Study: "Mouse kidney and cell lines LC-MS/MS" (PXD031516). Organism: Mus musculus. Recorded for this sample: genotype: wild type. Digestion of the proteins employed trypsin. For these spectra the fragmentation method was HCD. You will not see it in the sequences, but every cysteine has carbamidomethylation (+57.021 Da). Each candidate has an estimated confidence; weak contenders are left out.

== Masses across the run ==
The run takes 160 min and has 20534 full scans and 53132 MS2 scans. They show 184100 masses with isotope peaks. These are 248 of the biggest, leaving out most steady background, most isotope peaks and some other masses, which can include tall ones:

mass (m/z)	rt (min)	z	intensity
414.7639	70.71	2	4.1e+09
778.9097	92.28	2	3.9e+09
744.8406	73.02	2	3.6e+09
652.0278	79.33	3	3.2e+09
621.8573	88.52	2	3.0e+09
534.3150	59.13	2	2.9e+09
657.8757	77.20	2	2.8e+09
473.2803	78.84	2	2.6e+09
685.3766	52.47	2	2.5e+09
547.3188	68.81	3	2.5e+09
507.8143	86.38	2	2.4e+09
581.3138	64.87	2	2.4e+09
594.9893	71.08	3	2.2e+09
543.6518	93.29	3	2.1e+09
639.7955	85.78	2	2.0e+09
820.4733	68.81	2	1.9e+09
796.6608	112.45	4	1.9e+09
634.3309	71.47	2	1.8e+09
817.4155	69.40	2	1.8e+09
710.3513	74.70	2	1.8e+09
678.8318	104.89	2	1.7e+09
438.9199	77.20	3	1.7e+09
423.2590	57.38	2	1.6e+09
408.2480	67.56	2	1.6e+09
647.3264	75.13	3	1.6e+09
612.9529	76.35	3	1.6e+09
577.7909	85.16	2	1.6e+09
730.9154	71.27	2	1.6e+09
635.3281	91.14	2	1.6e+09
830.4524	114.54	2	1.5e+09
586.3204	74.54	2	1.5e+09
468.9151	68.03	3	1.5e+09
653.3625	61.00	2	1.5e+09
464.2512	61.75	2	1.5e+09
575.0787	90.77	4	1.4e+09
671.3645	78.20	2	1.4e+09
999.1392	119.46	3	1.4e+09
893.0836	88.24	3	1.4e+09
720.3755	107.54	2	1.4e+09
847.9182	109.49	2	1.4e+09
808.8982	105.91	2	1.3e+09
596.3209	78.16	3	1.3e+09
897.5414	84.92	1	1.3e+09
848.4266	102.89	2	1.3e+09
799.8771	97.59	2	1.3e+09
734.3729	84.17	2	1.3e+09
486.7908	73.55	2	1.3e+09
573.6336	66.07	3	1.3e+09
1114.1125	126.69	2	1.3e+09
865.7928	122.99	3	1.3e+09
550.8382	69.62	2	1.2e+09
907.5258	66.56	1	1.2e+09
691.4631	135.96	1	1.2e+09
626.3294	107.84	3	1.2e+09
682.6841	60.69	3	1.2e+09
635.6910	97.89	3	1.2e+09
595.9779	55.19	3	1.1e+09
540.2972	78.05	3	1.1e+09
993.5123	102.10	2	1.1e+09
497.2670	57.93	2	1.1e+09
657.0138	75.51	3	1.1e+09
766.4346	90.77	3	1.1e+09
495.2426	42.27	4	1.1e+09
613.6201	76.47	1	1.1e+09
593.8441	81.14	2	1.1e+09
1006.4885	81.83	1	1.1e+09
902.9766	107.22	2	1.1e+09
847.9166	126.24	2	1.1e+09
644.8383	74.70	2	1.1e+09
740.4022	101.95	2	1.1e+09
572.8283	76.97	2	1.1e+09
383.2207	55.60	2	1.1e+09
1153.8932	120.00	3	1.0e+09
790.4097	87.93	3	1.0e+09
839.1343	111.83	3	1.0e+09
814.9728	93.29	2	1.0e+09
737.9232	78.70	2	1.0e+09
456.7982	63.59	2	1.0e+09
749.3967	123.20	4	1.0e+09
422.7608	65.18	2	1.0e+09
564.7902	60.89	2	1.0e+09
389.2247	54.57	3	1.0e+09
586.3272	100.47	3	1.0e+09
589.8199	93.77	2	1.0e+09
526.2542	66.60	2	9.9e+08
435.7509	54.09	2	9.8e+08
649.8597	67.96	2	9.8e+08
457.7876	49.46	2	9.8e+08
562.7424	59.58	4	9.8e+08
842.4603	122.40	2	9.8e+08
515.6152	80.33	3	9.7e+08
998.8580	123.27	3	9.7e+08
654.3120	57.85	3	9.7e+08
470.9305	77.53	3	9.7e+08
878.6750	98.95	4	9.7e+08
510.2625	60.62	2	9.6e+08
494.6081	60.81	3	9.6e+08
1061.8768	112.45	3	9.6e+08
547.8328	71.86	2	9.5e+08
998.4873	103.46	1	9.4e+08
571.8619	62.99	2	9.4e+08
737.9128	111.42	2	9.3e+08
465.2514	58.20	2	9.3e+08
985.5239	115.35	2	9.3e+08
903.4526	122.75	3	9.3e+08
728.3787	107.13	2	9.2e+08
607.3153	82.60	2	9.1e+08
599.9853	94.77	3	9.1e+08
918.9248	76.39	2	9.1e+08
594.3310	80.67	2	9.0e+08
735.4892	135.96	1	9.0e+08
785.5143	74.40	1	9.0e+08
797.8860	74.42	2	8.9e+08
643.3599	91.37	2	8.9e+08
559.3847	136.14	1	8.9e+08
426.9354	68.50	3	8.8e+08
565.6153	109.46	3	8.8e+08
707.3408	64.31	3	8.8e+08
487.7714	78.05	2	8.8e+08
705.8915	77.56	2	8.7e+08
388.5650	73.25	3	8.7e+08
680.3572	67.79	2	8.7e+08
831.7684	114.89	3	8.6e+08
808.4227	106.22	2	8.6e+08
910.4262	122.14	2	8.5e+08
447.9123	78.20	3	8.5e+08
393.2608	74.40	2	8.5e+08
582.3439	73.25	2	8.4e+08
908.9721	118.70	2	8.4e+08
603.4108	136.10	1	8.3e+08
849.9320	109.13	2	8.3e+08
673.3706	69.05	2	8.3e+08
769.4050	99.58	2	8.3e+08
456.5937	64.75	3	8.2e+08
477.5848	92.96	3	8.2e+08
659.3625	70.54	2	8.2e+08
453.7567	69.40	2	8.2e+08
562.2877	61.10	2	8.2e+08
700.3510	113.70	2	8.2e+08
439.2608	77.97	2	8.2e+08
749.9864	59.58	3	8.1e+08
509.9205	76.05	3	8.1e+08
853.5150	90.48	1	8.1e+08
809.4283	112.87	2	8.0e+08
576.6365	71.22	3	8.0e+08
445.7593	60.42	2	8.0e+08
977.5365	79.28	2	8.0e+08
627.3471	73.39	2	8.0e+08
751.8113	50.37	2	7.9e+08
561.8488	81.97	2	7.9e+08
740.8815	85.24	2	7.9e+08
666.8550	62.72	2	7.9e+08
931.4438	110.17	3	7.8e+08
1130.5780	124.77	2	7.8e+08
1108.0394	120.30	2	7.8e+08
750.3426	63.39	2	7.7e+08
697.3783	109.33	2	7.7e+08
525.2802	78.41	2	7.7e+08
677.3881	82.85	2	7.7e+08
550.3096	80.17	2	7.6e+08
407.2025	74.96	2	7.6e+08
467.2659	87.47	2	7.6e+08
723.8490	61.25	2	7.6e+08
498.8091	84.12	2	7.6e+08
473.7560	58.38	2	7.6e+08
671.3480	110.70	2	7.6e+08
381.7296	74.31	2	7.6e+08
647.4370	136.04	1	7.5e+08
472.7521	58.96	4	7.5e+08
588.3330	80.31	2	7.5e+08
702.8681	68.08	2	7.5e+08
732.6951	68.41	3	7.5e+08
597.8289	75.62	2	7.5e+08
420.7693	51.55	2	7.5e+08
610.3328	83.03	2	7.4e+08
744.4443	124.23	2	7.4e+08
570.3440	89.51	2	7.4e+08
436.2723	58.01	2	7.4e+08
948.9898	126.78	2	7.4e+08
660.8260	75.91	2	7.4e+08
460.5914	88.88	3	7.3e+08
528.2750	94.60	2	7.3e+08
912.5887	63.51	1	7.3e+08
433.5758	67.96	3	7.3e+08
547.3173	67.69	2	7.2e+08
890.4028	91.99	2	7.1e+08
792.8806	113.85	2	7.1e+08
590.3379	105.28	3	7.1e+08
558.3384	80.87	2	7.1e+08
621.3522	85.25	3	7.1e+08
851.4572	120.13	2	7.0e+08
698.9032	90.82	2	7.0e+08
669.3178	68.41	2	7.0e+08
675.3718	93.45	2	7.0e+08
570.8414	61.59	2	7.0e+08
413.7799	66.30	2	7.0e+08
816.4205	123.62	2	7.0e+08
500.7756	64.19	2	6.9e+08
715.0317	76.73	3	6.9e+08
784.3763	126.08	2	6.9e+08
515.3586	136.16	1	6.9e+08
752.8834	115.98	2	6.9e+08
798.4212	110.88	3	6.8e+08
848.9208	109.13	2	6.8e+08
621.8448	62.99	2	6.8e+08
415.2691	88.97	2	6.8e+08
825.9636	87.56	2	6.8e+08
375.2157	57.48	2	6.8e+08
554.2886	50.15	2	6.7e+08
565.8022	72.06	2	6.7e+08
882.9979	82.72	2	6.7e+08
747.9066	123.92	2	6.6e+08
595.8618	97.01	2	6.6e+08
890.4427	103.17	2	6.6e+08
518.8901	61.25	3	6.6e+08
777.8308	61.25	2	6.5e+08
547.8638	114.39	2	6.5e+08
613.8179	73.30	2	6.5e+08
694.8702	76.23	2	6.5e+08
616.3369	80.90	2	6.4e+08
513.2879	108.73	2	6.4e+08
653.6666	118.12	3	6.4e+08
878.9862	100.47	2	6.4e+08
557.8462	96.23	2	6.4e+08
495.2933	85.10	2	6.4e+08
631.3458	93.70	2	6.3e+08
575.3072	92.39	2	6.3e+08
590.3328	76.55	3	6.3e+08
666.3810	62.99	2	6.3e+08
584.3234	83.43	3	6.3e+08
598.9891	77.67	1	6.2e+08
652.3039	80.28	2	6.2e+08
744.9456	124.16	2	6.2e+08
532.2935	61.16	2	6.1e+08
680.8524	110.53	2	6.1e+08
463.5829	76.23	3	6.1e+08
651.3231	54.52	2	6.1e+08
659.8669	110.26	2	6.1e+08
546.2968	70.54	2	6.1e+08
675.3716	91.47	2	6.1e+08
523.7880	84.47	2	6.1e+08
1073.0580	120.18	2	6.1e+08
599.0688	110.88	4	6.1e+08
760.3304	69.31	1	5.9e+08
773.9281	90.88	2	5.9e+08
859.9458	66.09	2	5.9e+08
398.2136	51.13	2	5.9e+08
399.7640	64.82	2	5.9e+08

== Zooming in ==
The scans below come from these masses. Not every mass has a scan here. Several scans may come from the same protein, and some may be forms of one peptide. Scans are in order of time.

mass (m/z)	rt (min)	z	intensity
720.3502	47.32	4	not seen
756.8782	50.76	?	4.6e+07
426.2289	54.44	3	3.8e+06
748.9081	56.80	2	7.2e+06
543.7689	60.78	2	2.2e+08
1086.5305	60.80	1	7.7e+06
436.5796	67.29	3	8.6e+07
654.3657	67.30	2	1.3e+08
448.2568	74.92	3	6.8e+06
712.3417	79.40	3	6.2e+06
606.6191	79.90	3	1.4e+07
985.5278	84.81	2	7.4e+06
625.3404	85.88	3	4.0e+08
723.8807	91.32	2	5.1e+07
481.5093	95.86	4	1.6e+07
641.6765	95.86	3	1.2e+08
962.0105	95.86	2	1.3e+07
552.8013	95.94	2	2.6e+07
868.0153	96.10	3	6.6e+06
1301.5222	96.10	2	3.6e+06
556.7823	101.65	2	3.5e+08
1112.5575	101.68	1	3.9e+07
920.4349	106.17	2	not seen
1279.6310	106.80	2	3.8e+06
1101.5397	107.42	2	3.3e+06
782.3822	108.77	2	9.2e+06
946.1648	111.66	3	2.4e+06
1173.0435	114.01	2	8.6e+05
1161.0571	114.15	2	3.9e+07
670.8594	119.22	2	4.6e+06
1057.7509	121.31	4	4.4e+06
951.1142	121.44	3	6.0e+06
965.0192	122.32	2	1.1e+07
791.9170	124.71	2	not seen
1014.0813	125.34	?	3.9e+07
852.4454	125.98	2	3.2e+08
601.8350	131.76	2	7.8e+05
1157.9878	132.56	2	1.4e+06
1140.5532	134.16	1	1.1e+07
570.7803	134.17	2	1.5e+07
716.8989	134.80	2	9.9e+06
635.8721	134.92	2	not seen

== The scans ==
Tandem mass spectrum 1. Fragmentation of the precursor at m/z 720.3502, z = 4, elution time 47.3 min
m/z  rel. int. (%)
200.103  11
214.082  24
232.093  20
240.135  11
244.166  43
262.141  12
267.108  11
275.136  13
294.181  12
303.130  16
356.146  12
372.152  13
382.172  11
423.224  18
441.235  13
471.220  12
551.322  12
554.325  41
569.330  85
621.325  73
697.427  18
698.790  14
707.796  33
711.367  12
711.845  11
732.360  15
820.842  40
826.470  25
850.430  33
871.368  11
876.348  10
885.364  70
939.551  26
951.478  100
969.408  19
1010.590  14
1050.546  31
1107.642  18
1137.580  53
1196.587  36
Shortlist:
* AQEHTDTGDRSESPEEPALEKPPLDK as its M+2 isotope (90%)
Assignments: y2 262.141, y5 569.330, y6 697.427, y7 826.470, y8 939.551, y9 1010.590, y10 1107.642, y10²⁺ 554.325, y20³⁺ 732.360, b2 200.103, b13²⁺ 707.796, b15²⁺ 820.842, b16²⁺ 885.364, b18²⁺ 969.408, y5-H2O 551.322, b13-H2O²⁺ 698.790, EH internal 267.108, PEE internal 356.146, PPLD internal 423.224

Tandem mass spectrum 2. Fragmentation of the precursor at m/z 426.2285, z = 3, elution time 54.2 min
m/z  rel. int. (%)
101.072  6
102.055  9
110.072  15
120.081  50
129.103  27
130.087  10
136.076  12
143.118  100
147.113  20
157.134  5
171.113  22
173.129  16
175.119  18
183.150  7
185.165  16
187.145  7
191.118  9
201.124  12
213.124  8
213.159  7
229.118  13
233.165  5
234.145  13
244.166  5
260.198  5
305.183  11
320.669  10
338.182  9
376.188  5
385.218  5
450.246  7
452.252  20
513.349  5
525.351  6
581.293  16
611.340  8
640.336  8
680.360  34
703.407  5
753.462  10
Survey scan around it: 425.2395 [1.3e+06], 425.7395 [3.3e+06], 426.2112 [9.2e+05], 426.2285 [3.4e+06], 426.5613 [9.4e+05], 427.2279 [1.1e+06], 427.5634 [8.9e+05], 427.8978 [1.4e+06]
Shortlist:
* VKEPEPQFFR (60%)
* LAHDHTDQVIK (20%)
More than one sequence is compatible with the scan.
Assignments (best match): y1 175.119, b6 680.360, immonium Q 101.072, immonium E 102.055, immonium F 120.081

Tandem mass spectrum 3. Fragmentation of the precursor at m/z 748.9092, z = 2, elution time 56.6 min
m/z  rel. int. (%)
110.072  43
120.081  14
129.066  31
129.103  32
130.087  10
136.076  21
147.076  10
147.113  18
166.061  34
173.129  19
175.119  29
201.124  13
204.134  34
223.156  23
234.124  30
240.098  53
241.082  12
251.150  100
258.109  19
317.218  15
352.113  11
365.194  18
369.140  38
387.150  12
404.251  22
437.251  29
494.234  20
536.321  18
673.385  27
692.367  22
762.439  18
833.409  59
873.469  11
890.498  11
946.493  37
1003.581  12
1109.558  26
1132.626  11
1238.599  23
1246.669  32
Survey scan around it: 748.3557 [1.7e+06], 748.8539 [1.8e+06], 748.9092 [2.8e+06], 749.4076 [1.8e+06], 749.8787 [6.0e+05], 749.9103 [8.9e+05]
Shortlist:
* LHNELQSGTLSLGK (99%)
Assignments: y1 147.113, y2 204.134, y3 317.218, y4 404.251, y8 762.439, y9 890.498, y10 1003.581, y11 1132.626, y12 1246.669, y13²⁺ 692.367, b2 251.150, b3 365.194, b4 494.234, y1-H2O 129.103, y1-NH3 130.087, y9-NH3 873.469, a2 223.156, LS-CO internal 173.129, LS internal 201.124, immonium H 110.072
Likely co-fragmented peptide: EQEYLCHVYVR, charge 2, m/z 748.35; its peaks: y1 175.119, b2 258.109, b3 387.150, y3 437.251, y4 536.321, y6 833.409, y7 946.493, y8 1109.558, y9 1238.599

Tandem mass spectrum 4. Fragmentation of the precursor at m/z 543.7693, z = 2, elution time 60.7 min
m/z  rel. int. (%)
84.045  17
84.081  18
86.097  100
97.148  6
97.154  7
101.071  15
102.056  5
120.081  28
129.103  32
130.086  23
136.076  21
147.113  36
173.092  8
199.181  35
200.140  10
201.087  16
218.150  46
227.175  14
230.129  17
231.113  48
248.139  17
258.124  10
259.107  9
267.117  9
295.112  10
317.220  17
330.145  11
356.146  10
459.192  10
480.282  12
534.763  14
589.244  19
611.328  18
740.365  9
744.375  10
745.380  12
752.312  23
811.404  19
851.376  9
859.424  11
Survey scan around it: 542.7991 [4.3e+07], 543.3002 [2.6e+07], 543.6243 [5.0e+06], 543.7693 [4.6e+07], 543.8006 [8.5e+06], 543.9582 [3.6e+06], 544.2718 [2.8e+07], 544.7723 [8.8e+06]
Shortlist:
* QFAEMYVAK (99%)
Assignments: y1 147.113, y2 218.150, y3 317.220, y4 480.282, y5 611.328, y6 740.365, y7 811.404, y1-H2O 129.103, y1-NH3 130.086, y2-H2O 200.140, b2-H2O 258.124, b2-NH3 259.107, b3-NH3 330.145, b4-NH3 459.192, b5-H2O 589.244, b6-H2O 752.312, b7-H2O 851.376, a1 101.071, a2 248.139, prec-H2O²⁺ 534.763, AE-CO internal 173.092, AE internal 201.087, MY-CO internal 267.117, MY internal 295.112, immonium E-H2O 84.045, immonium K-NH3 84.081, immonium E 102.056, immonium F 120.081, immonium Y 136.076

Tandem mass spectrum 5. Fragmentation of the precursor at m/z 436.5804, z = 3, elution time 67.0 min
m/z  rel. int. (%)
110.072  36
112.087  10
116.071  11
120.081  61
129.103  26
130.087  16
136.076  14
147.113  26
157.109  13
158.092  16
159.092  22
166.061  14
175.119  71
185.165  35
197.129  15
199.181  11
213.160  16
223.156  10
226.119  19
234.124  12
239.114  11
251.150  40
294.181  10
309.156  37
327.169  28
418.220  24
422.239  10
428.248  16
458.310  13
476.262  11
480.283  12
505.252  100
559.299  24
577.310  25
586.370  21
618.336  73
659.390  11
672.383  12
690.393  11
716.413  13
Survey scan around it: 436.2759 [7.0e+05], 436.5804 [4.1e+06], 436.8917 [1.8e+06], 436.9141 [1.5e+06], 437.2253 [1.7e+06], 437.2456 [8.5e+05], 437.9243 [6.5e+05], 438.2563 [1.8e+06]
Shortlist:
* IHPQTIISGWR (99%)
Assignments: y1 175.119, y3 418.220, y4 505.252, y5 618.336, b2 251.150, b4 476.262, b5 577.310, b6 690.393, y1-H2O 157.109, y1-NH3 158.092, b5-H2O 559.299, b6-H2O 672.383, a2 223.156, PQ internal 226.119, PQT-H2O internal 309.156, PQT internal 327.169, immonium H 110.072, immonium R-NH3 112.087, immonium W 159.092

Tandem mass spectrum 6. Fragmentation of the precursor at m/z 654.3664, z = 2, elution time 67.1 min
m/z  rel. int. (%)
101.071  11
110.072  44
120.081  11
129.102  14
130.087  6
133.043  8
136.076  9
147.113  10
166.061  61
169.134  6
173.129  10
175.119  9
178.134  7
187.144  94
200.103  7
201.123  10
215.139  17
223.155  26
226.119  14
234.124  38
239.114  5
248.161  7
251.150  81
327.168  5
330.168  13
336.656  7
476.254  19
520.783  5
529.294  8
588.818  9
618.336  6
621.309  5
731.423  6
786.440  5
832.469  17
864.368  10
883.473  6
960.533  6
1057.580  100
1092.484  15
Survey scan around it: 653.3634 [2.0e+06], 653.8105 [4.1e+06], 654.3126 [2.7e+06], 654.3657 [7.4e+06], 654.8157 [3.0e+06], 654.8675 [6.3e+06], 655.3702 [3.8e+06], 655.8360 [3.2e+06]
Same neutral mass as scan 5, in a different charge state and at about the same time. Shared peaks include scan 5's b2, y1 and y5.
Shortlist:
* IHPQTIISGWR (99%)
Assignments: y1 175.119, y5 618.336, y6 731.423, y7 832.469, y8 960.533, y9 1057.580, y9²⁺ 529.294, b2 251.150, y9-NH3²⁺ 520.783, y10-H2O²⁺ 588.818, a2 223.155, IS-CO internal 173.129, TI-CO internal 187.144, IS internal 201.123, TI internal 215.139, PQ internal 226.119, PQT internal 327.168, immonium Q 101.071, immonium H 110.072

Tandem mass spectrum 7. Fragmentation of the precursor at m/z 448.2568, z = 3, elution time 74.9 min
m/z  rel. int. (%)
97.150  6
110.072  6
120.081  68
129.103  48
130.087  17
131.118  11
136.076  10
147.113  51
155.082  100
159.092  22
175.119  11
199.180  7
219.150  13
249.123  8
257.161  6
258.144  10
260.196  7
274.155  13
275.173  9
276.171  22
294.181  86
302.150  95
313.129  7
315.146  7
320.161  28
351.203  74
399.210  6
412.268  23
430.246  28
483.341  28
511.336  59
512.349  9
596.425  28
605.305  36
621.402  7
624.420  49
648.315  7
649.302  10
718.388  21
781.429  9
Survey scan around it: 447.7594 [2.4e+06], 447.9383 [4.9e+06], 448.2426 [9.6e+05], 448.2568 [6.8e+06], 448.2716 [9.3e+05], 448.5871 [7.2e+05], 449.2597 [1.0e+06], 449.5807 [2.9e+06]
Shortlist:
* RQNLLDDLVTR (40%)
Assignments: y1 175.119, y2 276.171, b3 399.210
Likely co-fragmented peptide: RVVGVLLGSWQK, charge 3, m/z 447.94; its peaks: y1 147.113, y2 275.173, b4 412.268, b5 511.336, y5 605.305, b6 624.420, y6 718.388

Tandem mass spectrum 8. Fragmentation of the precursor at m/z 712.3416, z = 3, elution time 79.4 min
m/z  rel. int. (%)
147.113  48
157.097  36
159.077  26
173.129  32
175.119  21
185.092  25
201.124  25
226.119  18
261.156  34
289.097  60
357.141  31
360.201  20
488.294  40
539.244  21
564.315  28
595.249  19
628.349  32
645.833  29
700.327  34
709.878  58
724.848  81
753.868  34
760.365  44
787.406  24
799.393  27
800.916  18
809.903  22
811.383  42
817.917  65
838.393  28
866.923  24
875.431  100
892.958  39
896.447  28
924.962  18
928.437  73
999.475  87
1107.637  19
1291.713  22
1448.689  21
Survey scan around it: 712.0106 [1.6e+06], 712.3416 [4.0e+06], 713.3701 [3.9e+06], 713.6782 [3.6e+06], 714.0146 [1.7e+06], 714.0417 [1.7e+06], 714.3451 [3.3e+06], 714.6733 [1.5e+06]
Shortlist: no reliable match

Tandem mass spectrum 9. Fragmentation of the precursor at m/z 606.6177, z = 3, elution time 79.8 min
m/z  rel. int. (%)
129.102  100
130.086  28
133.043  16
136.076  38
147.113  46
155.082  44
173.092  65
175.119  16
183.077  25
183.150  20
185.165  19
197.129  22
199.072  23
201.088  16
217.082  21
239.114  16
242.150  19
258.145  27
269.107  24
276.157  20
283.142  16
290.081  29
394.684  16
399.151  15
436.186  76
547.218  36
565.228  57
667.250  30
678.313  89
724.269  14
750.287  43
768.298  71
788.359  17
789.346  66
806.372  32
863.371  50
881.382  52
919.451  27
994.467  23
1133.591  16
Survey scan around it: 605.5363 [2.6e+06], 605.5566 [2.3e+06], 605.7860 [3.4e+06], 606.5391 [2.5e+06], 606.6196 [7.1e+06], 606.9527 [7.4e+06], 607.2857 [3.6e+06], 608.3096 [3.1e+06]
Shortlist:
* EASEMHTLLQLECEK (99%)
Assignments: y1 147.113, y2 276.157, y3 436.186, y4 565.228, y5 678.313, y6 806.372, y7 919.451, y9 1133.591, b2 201.088, y1-H2O 129.102, y1-NH3 130.086, y2-H2O 258.145, y4-H2O 547.218, y6-H2O 788.359, y6-NH3 789.346, y6-H2O²⁺ 394.684, b2-H2O 183.077, b4-H2O 399.151, b6-H2O 667.250, b7-H2O 768.298, b8-H2O 881.382, b9-H2O 994.467, a2 173.092, SE-H2O internal 199.072, SE internal 217.082, HT internal 239.114, LQ internal 242.150, MH internal 269.107, EC internal 290.081, immonium C(cam) 133.043

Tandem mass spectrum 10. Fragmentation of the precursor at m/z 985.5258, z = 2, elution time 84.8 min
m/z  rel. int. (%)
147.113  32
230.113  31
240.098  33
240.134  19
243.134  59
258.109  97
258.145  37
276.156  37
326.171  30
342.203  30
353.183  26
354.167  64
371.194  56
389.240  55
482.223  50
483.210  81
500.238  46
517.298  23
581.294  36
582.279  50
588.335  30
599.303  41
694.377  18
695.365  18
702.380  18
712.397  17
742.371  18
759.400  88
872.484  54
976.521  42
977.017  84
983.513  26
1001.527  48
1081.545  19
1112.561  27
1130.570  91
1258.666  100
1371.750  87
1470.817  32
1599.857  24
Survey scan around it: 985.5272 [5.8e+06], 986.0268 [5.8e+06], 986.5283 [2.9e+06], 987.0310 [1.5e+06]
Shortlist:
* QEIEVLKEEIGNAQLEK (99%)
Assignments: y1 147.113, y2 276.156, y3 389.240, y4 517.298, y5 588.335, y6 702.380, y7 759.400, y8 872.484, y9 1001.527, y10 1130.570, y11 1258.666, y12 1371.750, y13 1470.817, y14 1599.857, b2 258.109, b3 371.194, b4 500.238, b5 599.303, y2-H2O 258.145, y7-NH3 742.371, y9-H2O 983.513, y10-H2O 1112.561, b2-H2O 240.098, b3-H2O 353.183, b3-NH3 354.167, b4-H2O 482.223, b4-NH3 483.210, b5-H2O 581.294, b5-NH3 582.279, b6-H2O 694.377, b6-NH3 695.365, b9-NH3 1081.545, a2 230.113, prec-H2O²⁺ 976.521, prec-NH3²⁺ 977.017, EI internal 243.134, IEV internal 342.203

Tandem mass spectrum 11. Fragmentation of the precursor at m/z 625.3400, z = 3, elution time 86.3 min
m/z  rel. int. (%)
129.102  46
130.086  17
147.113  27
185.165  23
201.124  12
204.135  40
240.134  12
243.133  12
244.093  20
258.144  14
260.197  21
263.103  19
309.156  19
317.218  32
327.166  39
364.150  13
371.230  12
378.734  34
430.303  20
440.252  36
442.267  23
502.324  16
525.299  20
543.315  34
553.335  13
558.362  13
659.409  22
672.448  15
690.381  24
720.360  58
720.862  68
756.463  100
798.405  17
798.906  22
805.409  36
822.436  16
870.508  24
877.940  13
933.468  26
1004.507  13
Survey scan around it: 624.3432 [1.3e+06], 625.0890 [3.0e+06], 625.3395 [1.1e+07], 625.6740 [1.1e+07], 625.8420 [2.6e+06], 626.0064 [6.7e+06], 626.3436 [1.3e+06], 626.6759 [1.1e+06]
Shortlist:
* KEALTFDQANPTQILGK (99%)
Assignments: y1 147.113, y2 204.135, y3 317.218, y4 430.303, y5 558.362, y6 659.409, y7 756.463, y7²⁺ 378.734, y8 870.508, b2 258.144, b4 442.267, b5 543.315, b6 690.381, b7 805.409, b8 933.468, b9 1004.507, y1-H2O 129.102, y1-NH3 130.086, b2-H2O 240.134, b5-H2O 525.299, DQ internal 244.093, FD internal 263.103, PTQ-H2O internal 309.156, PTQ internal 327.166, TFD internal 364.150, PTQI internal 440.252, PTQIL internal 553.335

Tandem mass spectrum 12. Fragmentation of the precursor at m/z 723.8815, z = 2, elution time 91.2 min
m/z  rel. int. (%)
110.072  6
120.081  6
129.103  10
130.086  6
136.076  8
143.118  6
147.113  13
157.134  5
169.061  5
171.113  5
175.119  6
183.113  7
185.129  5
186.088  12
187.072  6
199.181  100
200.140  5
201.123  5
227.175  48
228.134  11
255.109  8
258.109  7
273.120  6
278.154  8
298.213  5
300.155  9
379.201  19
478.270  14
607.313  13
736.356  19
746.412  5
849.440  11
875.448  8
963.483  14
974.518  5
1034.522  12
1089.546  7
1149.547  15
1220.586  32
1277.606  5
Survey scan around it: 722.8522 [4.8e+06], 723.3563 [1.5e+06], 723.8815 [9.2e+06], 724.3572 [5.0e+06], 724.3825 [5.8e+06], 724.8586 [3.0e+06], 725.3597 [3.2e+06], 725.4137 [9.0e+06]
Shortlist:
* LLADANLEEVTMK (99%)
Assignments: y1 147.113, y2 278.154, y3 379.201, y4 478.270, y5 607.313, y6 736.356, y7 849.440, y8 963.483, y9 1034.522, y10 1149.547, y11 1220.586, b2 227.175, b3 298.213, y1-H2O 129.103, y1-NH3 130.086, a2 199.181, LA-CO internal 157.134, VT-H2O internal 183.113, LA internal 185.129, AN internal 186.088, AD internal 187.072, NL-CO internal 200.140, VT internal 201.123, NL internal 228.134, ADA internal 258.109, LAD internal 300.155

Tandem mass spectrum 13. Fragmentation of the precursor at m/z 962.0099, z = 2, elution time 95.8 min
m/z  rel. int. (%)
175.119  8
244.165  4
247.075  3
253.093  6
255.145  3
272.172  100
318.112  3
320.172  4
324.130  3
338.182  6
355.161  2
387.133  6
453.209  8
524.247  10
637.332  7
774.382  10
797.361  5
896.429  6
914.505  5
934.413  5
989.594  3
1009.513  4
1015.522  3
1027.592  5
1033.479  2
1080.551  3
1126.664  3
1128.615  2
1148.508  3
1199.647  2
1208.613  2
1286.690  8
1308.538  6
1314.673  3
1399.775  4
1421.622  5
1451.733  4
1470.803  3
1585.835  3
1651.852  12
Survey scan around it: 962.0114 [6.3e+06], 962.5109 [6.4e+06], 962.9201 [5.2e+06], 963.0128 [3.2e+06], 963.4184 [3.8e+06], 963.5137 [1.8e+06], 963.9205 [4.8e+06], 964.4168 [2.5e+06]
Shortlist:
* SLHDALCVLAQTVKDPR (99%)
Assignments: y1 175.119, y2 272.172, y8 914.505, y9 1027.592, y10 1126.664, y11 1286.690, y12 1399.775, y13 1470.803, y14 1585.835, b3 338.182, b4 453.209, b5 524.247, b6 637.332, b7 797.361, b8 896.429, b9 1009.513, b10 1080.551, b11 1208.613, b15 1651.852, y2-NH3 255.145, b3-H2O 320.172, HD internal 253.093, HDA internal 324.130
Likely co-fragmented peptide: MDASVICDVCPCELQK, charge 2, m/z 962.92; its peaks: b2 247.075, b3 318.112, y6 774.382, y7 934.413, y8 1033.479, y9 1148.508, y10 1308.538, y11 1421.622

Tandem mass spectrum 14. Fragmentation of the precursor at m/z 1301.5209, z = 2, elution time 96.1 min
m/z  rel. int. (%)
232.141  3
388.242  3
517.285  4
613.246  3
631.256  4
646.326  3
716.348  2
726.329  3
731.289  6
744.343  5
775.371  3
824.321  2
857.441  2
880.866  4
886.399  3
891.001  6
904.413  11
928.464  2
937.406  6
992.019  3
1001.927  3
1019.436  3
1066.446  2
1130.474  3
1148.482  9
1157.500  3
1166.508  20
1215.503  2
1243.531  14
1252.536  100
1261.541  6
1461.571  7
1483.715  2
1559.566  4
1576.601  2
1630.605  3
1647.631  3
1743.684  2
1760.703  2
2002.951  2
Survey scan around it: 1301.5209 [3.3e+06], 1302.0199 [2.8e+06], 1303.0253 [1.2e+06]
Shortlist:
* GDSIEEILADS[+79.9663]EDEDEEEERGR (98%)
Assignments: y2 232.141, y3 388.242, y4 517.285, y5 646.326, y6 775.371, y7 904.413, y8 1019.436, y9 1148.482, y20²⁺ 1215.503, b6 631.256, b7 744.343, b9 928.464, y7-H2O 886.399, y9-H2O 1130.474, y12-H3PO4 1461.571, y12-H3PO4²⁺ 731.289, y13-H3PO4 1576.601, y14-H3PO4 1647.631, y14-H3PO4²⁺ 824.321, y15-H3PO4²⁺ 880.866, y16-H3PO4²⁺ 937.406, y17-H3PO4²⁺ 1001.927, y18-H3PO4²⁺ 1066.446, y20-H3PO4²⁺ 1166.508, b6-H2O 613.246, b7-H2O 726.329, a7 716.348, prec-H3PO4²⁺ 1252.536

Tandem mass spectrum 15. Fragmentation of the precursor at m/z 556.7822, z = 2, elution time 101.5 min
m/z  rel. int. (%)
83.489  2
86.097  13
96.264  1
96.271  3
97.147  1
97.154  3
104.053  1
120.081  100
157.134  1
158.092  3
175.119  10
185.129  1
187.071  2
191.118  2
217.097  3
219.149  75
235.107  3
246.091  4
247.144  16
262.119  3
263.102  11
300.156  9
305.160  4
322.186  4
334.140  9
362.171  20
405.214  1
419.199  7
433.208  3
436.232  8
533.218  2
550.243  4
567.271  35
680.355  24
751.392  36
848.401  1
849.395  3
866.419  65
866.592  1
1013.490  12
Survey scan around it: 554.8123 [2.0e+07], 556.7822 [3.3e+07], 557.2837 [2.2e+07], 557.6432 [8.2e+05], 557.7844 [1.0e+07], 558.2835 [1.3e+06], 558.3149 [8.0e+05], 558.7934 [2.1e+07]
Shortlist:
* VFDAIMNFR (99%)
Assignments: y1 175.119, y2 322.186, y3 436.232, y4 567.271, y5 680.355, y6 751.392, y7 866.419, y8 1013.490, b2 247.144, b3 362.171, b4 433.208, y1-NH3 158.092, y2-NH3 305.160, y3-NH3 419.199, y4-NH3 550.243, y7-H2O 848.401, y7-NH3 849.395, a2 219.149, a4 405.214, AI-CO internal 157.134, AI internal 185.129, DA internal 187.071, FD-CO internal 235.107, MN internal 246.091, NF internal 262.119, FD internal 263.102, DAI internal 300.156, FDA internal 334.140, immonium L/I 86.097, immonium M 104.053, immonium F 120.081

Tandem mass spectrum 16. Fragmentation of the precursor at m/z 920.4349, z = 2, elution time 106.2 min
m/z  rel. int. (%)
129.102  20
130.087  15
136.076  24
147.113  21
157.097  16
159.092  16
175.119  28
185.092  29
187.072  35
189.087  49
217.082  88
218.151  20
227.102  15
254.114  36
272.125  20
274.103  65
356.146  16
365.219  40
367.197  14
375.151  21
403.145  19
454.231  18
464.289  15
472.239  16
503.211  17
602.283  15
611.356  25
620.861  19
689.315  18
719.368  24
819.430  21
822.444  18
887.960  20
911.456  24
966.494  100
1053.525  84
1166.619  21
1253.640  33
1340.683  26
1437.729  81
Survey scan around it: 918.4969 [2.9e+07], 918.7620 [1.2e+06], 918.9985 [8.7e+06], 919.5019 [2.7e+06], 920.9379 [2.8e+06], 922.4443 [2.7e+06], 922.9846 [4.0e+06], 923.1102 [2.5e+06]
Shortlist:
* SEGEPSSLSPEEFVFAK (99%)
Assignments: y1 147.113, y2 218.151, y3 365.219, y4 464.289, y5 611.356, y8 966.494, y9 1053.525, y10 1166.619, y11 1253.640, y12 1340.683, y13 1437.729, y13²⁺ 719.368, b2 217.082, b3 274.103, b4 403.145, y1-H2O 129.102, y1-NH3 130.087, a2 189.087, a4 375.151, PS-CO internal 157.097, PS internal 185.092, EG internal 187.072, EP internal 227.102, PSS-H2O internal 254.114, PSS internal 272.125, PEE internal 356.146, PSSLS internal 472.239, PEEF internal 503.211, PEEFV internal 602.283

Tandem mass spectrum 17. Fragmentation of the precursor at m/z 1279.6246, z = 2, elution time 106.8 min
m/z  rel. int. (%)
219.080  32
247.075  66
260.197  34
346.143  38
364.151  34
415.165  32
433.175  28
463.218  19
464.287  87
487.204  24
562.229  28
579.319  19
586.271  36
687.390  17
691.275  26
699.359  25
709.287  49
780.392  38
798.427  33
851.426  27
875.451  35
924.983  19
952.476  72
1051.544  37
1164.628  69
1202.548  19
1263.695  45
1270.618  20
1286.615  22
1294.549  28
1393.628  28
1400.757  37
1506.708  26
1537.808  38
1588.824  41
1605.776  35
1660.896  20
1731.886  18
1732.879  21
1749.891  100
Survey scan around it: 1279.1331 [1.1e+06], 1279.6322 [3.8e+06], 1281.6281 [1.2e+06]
Shortlist:
* DMVSFEVPDHHVLVTASNDGFIK as its M+1 isotope (99%)
Assignments: y2 260.197, y4 464.287, y5 579.319, y7 780.392, y8 851.426, y9 952.476, y10 1051.544, y11 1164.628, y12 1263.695, y13 1400.757, y14 1537.808, y16 1749.891, y16²⁺ 875.451, y17²⁺ 924.983, b2 247.075, b3 346.143, b4 433.175, b6 709.287, b11 1294.549, b12 1393.628, b13 1506.708, b14 1605.776, y16-H2O 1731.886, y16-NH3 1732.879, b4-H2O 415.165, b5-H2O 562.229, b6-H2O 691.275, a2 219.080, prec-NH3²⁺ 1270.618, SFE internal 364.151, VSFE internal 463.218, PDHH internal 487.204, PDHHV internal 586.271, PDHHVL internal 699.359

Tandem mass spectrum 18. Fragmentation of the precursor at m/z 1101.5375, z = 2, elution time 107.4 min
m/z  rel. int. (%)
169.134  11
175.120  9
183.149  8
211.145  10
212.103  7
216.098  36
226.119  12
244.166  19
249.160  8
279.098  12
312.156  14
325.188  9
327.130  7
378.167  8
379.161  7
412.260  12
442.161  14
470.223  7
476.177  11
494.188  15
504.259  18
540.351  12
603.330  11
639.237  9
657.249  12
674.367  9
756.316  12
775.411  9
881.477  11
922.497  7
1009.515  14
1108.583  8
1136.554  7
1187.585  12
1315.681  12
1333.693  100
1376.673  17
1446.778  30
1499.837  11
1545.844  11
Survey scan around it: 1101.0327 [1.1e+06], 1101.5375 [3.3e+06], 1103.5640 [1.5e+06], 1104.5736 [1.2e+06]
Shortlist:
* SQYDYVLPQVSFTAVGYHK (90%)
Assignments: y4 504.259, y5 603.330, y6 674.367, y7 775.411, y9 1009.515, y10 1108.583, y12 1333.693, y13 1446.778, y14 1545.844, b2 216.098, b3 379.161, b4 494.188, b5 657.249, b6 756.316, y12-H2O 1315.681, b4-H2O 476.177, b5-H2O 639.237, LP-CO internal 183.149, LP internal 211.145, PQ internal 226.119, YD internal 279.098, PQV internal 325.188, DYV internal 378.167, YDY internal 442.161

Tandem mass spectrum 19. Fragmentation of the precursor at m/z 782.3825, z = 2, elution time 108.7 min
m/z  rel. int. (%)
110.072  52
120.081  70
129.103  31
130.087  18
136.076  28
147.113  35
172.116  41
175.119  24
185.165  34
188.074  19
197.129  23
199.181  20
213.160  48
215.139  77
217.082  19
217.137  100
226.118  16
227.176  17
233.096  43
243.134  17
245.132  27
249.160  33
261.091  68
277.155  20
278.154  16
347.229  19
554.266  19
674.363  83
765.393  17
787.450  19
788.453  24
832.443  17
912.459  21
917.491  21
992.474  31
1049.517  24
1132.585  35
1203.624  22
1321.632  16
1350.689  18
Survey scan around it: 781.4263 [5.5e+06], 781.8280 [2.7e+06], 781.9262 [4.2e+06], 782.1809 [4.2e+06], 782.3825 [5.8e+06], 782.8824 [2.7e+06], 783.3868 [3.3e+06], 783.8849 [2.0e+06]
Shortlist:
* EITDLCNELESLK (90%)
Assignments: y1 147.113, y3 347.229, y7 832.443, y8 992.474, y11 1321.632, b2 243.134, y1-H2O 129.103, y1-NH3 130.087, a2 215.139

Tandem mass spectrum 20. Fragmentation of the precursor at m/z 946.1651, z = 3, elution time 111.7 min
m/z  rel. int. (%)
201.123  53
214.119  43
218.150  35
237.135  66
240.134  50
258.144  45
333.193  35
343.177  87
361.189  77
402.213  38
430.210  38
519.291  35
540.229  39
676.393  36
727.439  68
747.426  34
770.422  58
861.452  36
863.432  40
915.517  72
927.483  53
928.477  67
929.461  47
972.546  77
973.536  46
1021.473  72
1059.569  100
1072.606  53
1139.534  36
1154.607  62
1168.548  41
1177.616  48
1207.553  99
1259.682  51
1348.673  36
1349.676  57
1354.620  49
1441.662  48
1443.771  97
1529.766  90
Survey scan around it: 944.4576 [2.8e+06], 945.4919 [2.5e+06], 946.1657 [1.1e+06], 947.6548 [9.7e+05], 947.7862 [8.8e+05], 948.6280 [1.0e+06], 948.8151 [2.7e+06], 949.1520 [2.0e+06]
Shortlist:
* GPFGATGGTPAHLLNPSSLSGPAASSLLEK as its M+2 isotope (90%)
Assignments: y6 676.393, y7 747.426, y9 915.517, y10 972.546, y11 1059.569, y13 1259.682, y15 1443.771, b5 430.210, y2-H2O 258.144, a5 402.213, PAA internal 240.134

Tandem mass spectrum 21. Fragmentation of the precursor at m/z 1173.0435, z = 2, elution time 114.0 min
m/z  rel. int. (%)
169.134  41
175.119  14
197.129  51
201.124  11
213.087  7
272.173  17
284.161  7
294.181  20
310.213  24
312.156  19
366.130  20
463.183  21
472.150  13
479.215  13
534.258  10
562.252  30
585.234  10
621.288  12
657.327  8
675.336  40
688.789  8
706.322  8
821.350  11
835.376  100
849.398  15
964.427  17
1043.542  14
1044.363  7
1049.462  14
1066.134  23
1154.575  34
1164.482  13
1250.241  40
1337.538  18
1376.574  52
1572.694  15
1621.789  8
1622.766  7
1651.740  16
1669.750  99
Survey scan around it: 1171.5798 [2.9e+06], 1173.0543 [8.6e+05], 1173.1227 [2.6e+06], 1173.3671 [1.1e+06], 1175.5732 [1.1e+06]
Shortlist:
* SYDPVLPPVPDDIDDEEDSVK as its M+1 isotope (99%)
Assignments: y6 706.322, y7 821.350, y9 1049.462, y10 1164.482, y12 1376.574, y12²⁺ 688.789, y14 1572.694, y15 1669.750, y15²⁺ 835.376, b3 366.130, b4 463.183, b5 562.252, b6 675.336, y15-H2O 1651.740, b6-H2O 657.327, a5 534.258, PV-CO internal 169.134, PV internal 197.129, DP internal 213.087, PPV internal 294.181, PVL internal 310.213, DPV internal 312.156, PPVPDD internal 621.288

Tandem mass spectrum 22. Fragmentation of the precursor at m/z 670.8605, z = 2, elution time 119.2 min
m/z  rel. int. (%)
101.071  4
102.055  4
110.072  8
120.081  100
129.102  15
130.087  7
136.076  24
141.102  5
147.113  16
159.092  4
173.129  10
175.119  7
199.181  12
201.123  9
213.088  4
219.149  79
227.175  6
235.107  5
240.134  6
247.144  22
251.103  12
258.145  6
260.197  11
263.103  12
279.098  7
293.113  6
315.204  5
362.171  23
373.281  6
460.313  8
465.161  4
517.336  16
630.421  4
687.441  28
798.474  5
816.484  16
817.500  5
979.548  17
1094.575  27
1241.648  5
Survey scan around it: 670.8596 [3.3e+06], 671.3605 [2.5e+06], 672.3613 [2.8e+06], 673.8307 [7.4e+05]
Shortlist:
* VFDYEGLGSLLK (99%)
Assignments: y1 147.113, y2 260.197, y3 373.281, y4 460.313, y5 517.336, y6 630.421, y7 687.441, y8 816.484, y9 979.548, y10 1094.575, y11 1241.648, b2 247.144, b3 362.171, y1-H2O 129.102, y1-NH3 130.087, y8-H2O 798.474, a2 219.149, SL-CO internal 173.129, LL-CO internal 199.181, SL internal 201.123, LL internal 227.175, FD-CO internal 235.107, LGS-H2O internal 240.134, DY-CO internal 251.103, LGS internal 258.145, FD internal 263.103, DY internal 279.098, YE internal 293.113, DYEG internal 465.161, immonium E 102.055, immonium F 120.081, immonium Y 136.076

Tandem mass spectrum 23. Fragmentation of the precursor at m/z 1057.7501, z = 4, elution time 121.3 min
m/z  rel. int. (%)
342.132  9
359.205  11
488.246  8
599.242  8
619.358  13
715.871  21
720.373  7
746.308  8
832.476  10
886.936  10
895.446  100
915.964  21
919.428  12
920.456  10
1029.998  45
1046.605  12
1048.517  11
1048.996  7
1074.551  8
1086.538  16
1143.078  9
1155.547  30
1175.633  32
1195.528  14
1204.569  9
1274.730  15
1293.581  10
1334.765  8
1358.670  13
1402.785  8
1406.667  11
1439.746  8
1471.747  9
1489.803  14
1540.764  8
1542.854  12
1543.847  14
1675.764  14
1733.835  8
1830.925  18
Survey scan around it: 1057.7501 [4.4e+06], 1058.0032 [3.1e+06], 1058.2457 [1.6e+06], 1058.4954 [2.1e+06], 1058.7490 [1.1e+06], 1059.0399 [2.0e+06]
Shortlist:
* SN[-17.0265]TGGQAFPQCVFDHWQILPGDPFDNSSRPSQVVAETR (15%)
* SNTGGQ[-17.0265]AFPQCVFDHWQILPGDPFDNSSRPSQVVAETR (15%)
* SNTGGQAFPQCVFDHWQ[-17.0265]ILPGDPFDNSSRPSQVVAETR (5%)
The doubt is over which residue is modified.
Assignments (best match): y13²⁺ 715.871, y16²⁺ 895.446, y19²⁺ 1029.998, y20²⁺ 1086.538, y21²⁺ 1143.078, b7 599.242, b8 746.308, y16-NH3²⁺ 886.936

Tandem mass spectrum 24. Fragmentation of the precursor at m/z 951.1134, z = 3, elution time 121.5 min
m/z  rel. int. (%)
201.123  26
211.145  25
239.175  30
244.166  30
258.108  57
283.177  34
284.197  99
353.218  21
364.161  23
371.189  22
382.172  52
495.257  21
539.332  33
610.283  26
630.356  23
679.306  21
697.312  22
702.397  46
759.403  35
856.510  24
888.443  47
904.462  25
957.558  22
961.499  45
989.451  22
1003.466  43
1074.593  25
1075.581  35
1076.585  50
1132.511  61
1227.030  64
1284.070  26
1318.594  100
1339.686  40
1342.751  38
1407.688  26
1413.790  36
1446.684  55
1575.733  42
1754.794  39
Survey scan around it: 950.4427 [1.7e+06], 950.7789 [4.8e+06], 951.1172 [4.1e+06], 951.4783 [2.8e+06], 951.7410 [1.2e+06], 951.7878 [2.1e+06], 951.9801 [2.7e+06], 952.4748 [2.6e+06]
Shortlist:
* LGLLSSDADCEIEKWEDEENEIVR as its M+2 isotope (90%)
Assignments: y5 630.356, y6 759.403, y7 888.443, y8 1003.466, y9 1132.511, y10 1318.594, y11 1446.684, y12 1575.733, y15²⁺ 989.451, y20²⁺ 1227.030, b3 284.197

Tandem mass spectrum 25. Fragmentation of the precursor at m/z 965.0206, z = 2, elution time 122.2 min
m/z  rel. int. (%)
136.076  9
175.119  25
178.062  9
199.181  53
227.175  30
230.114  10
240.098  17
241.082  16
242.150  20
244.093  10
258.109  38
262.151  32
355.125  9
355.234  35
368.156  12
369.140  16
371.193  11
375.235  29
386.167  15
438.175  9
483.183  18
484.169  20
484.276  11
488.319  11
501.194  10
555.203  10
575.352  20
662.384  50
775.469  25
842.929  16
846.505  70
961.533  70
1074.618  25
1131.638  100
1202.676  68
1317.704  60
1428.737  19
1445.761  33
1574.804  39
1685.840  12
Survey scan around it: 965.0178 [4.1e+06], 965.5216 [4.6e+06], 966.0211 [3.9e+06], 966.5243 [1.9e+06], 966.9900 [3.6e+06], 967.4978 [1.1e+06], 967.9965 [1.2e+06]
Shortlist:
* IIQEQDAGLDALSSIISR (99%)
Assignments: y1 175.119, y2 262.151, y3 375.235, y4 488.319, y5 575.352, y6 662.384, y7 775.469, y8 846.505, y9 961.533, y10 1074.618, y11 1131.638, y12 1202.676, y13 1317.704, y14 1445.761, y15 1574.804, b2 227.175, b3 355.234, b4 484.276, y14-NH3 1428.737, y16-NH3 1685.840, y16-H2O²⁺ 842.929, a2 199.181, QE-CO internal 230.114, QE-H2O internal 240.098, IQ internal 242.150, QD internal 244.093, QE internal 258.109, QEQ-H2O internal 368.156, IQE internal 371.193, QEQ internal 386.167, QEQD internal 501.194

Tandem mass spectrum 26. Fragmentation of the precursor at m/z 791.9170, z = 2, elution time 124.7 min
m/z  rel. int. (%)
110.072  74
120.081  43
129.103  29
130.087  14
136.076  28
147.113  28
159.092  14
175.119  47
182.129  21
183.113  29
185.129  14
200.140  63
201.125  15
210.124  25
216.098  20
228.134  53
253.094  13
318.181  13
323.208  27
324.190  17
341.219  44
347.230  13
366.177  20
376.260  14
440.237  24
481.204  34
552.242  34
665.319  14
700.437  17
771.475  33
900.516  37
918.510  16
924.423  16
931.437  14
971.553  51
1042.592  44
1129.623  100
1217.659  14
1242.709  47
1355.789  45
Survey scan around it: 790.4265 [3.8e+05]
Shortlist:
* [+27.9949]-SLHDALCVLAQTVK (20%)
* S[+27.9949]LHDALCVLAQTVK (5%)
The doubt is over which residue is modified.
Assignments (best match): y1 147.113, y3 347.230, y8 918.510, y11 1217.659, b3 366.177, b4 481.204, b5 552.242, b6 665.319, b8 924.423, y1-H2O 129.103, y1-NH3 130.087, a2 201.125, immonium H 110.072

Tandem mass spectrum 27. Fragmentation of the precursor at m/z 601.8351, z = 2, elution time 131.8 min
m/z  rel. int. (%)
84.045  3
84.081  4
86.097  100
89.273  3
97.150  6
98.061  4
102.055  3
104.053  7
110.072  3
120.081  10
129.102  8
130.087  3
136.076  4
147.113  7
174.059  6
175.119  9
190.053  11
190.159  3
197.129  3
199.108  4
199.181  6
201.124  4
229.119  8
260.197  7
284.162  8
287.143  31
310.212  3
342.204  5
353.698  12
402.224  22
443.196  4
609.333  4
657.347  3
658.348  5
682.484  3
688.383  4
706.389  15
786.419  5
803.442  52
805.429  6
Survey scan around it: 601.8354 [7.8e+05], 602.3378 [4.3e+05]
Shortlist:
* [+42.0106]-MLLPPALYSR (99%)
Assignments: y1 175.119, y5 609.333, y6 706.389, y6²⁺ 353.698, y7 803.442, y7²⁺ 402.224, b1 174.059, b2 287.143, y6-H2O 688.383, y7-NH3 786.419, immonium L/I 86.097, immonium M 104.053, immonium Y 136.076

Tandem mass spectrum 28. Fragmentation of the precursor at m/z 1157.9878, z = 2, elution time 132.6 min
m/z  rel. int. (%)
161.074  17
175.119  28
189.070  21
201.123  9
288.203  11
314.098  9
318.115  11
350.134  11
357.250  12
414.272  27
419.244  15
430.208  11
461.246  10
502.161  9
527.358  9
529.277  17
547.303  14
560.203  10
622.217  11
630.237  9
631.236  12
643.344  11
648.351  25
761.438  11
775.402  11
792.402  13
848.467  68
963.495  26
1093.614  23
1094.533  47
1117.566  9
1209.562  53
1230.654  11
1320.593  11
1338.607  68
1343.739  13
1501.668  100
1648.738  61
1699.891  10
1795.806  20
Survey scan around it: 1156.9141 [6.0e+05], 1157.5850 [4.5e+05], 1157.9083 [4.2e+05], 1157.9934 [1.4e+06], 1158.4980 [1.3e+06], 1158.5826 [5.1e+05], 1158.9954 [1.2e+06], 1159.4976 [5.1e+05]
Shortlist:
* GMESDFFYEDMDSLTQMLR (99%)
Assignments: y1 175.119, y2 288.203, y3 419.244, y4 547.303, y5 648.351, y6 761.438, y7 848.467, y8 963.495, y9 1094.533, y10 1209.562, y11 1338.607, y12 1501.668, y13 1648.738, y14 1795.806, b2 189.070, b3 318.115, y11-H2O 1320.593, b5-H2O 502.161, a2 161.074, SL internal 201.123, SDF internal 350.134

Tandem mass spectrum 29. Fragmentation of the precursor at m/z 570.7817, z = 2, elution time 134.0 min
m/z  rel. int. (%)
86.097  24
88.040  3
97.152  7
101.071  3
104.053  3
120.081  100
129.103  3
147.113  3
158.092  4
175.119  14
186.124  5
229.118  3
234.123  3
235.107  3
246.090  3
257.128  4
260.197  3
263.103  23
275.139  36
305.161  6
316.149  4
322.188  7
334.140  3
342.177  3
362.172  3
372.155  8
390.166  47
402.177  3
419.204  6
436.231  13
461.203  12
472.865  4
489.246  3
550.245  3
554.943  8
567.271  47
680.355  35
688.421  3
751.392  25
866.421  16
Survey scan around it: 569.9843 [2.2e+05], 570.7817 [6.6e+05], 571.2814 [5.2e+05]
Against scan 15, this peptide measures about 28.00 Da heavier. The peaks in common include that scan's y1, y2, y3, y4, y5, y6 and y7. Shifted by that mass: scan 15's b2 to 275.139, b3 to 390.166, b4 to 461.203.
Shortlist:
* [+27.9949]-VFDAIMNFR (90%)
Assignments: y1 175.119, y2 322.188, y3 436.231, y4 567.271, y5 680.355, y6 751.392, y7 866.421, b2 275.139, b3 390.166, b4 461.203, y1-NH3 158.092, y2-NH3 305.161, y3-NH3 419.204, y4-NH3 550.245, b2-H2O 257.128, b3-H2O 372.155, a3 362.172, FD-CO internal 235.107, MN internal 246.090, FD internal 263.103, FDA internal 334.140, immonium L/I 86.097, immonium D 88.040, immonium M 104.053, immonium F 120.081

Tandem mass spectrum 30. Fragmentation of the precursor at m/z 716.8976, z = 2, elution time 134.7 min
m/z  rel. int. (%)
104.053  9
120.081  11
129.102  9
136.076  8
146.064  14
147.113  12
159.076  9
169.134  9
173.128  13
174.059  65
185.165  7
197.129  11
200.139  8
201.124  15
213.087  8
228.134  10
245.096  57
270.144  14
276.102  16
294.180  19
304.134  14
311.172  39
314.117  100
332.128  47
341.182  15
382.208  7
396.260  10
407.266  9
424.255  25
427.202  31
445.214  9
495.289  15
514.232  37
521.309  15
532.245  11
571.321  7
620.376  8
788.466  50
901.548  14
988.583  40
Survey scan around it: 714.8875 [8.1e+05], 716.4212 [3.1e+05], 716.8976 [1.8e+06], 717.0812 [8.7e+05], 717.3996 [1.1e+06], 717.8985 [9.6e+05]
Shortlist:
* [+42.0106]-MASLSLAPVNIFK (99%)
Assignments: y1 147.113, y2 294.180, y3 407.266, y4 521.309, y5 620.376, y7 788.466, y8 901.548, y9 988.583, b1 174.059, b2 245.096, b3 332.128, b4 445.214, b5 532.245, y1-H2O 129.102, b3-H2O 314.117, b4-H2O 427.202, b5-H2O 514.232, a1 146.064, a3 304.134, AS internal 159.076, PV-CO internal 169.134, SL-CO internal 173.128, PV internal 197.129, NI-CO internal 200.139, SL internal 201.124, NI internal 228.134, PVN internal 311.172, APVN internal 382.208, PVNI internal 424.255, PVNIF internal 571.321, immonium M 104.053, immonium F 120.081

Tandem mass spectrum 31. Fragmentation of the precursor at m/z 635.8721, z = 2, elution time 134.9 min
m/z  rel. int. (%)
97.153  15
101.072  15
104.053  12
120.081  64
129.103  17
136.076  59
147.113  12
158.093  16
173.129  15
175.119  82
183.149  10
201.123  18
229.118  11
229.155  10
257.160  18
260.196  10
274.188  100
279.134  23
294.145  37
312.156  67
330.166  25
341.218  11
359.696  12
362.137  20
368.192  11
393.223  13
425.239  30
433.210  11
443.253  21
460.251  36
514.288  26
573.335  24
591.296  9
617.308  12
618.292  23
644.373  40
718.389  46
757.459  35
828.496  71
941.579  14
Shortlist:
* [+27.9949]-LSTIALALGVER (90%)
Assignments: y1 175.119, y4 460.251, y5 573.335, y6 644.373, y7 757.459, y8 828.496, y9 941.579, b2 229.118, b3 330.166, b4 443.253, b5 514.288, y1-NH3 158.093, b3-H2O 312.156, b4-H2O 425.239, a2 201.123, ALGV internal 341.218

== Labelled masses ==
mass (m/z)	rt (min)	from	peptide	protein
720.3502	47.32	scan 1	AQEHTDTGDRSESPEEPALEKPPLDK as its M+2 isotope	Tor1aip2
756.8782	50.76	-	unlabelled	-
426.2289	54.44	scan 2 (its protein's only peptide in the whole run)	VKEPEPQFFR (uncertain)	Kmt2d, if the peptide is right (rests on one peptide)
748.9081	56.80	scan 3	LHNELQSGTLSLGK	Rrp12
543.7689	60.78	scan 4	QFAEMYVAK	Eef2
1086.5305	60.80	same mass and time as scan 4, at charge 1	QFAEMYVAK	Eef2
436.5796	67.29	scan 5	IHPQTIISGWR	Cct2
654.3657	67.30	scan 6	IHPQTIISGWR	Cct2
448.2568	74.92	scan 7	RQNLLDDLVTR (only a guess)	Stx8, if the peptide is right
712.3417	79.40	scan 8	unlabelled	-
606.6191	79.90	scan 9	EASEMHTLLQLECEK	Ktn1
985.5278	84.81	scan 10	QEIEVLKEEIGNAQLEK	Ktn1
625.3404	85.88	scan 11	KEALTFDQANPTQILGK	Plaa
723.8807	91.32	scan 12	LLADANLEEVTMK	Dek
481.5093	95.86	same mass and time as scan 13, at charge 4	SLHDALCVLAQTVKDPR	Cct2
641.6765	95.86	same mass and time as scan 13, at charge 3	SLHDALCVLAQTVKDPR	Cct2
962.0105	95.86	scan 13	SLHDALCVLAQTVKDPR	Cct2
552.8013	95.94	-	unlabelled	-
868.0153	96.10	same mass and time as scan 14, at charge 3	GDSIEEILADS[+79.9663]EDEDEEEERGR	Rrp12
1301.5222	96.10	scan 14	GDSIEEILADS[+79.9663]EDEDEEEERGR	Rrp12
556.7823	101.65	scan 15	VFDAIMNFR	Eef2
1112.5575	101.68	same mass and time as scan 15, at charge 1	VFDAIMNFR	Eef2
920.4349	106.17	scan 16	SEGEPSSLSPEEFVFAK	Gins4
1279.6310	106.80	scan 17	DMVSFEVPDHHVLVTASNDGFIK as its M+1 isotope	Pak1ip1
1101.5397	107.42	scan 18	SQYDYVLPQVSFTAVGYHK	Nomo1
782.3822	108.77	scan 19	EITDLCNELESLK	Ktn1
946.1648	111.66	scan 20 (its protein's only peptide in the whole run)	GPFGATGGTPAHLLNPSSLSGPAASSLLEK as its M+2 isotope	Kmt2d (rests on one peptide)
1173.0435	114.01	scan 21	SYDPVLPPVPDDIDDEEDSVK as its M+1 isotope	Mpp7
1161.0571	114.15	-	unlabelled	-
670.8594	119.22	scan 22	VFDYEGLGSLLK	Dock5
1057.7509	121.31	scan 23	SN[-17.0265]TGGQAFPQCVFDHWQILPGDPFDNSSRPSQVVAETR (only a guess)	Eef2, if the peptide is right
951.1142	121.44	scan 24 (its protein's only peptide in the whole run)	LGLLSSDADCEIEKWEDEENEIVR as its M+2 isotope	Ctnnal1 (rests on one peptide)
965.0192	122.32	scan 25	IIQEQDAGLDALSSIISR	Stx8
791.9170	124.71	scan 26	[+27.9949]-SLHDALCVLAQTVK (only a guess)	Cct2, if the peptide is right
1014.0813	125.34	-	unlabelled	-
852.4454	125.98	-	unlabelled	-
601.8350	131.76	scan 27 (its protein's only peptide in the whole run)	[+42.0106]-MLLPPALYSR	Znf511 (rests on one peptide)
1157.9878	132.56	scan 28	GMESDFFYEDMDSLTQMLR	Ifrd1
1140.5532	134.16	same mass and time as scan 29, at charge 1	[+27.9949]-VFDAIMNFR	Eef2
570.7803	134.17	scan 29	[+27.9949]-VFDAIMNFR	Eef2
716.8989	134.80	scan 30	[+42.0106]-MASLSLAPVNIFK	Cct2
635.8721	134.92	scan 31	[+27.9949]-LSTIALALGVER	Ppp2r1a (or a close relative)

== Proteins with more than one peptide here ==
- Scans 3 and 14: 2 peptides of RRP12-like protein (Rrp12, Q6P5B0). These scans cover residues 58-71 and 1071-1092 of its 1295 residues.
- Scans 4, 15 and 29: 2 peptides of Elongation factor 2 (Eef2, P58252). These scans cover residues 227-235 and 300-308 of its 858 residues. Scan 23 may belong here too.
- Scans 5, 6, 13 and 30: 3 peptides of T-complex protein 1 subunit beta (Cct2, P80314). These scans cover residues 1-13, 121-131 and 389-405 of its 535 residues. Scan 26 may belong here too.
- Scans 9, 10 and 19: 3 peptides of Kinectin (Ktn1, Q61595). These scans cover residues 839-855, 983-995 and 1100-1114 of its 1327 residues.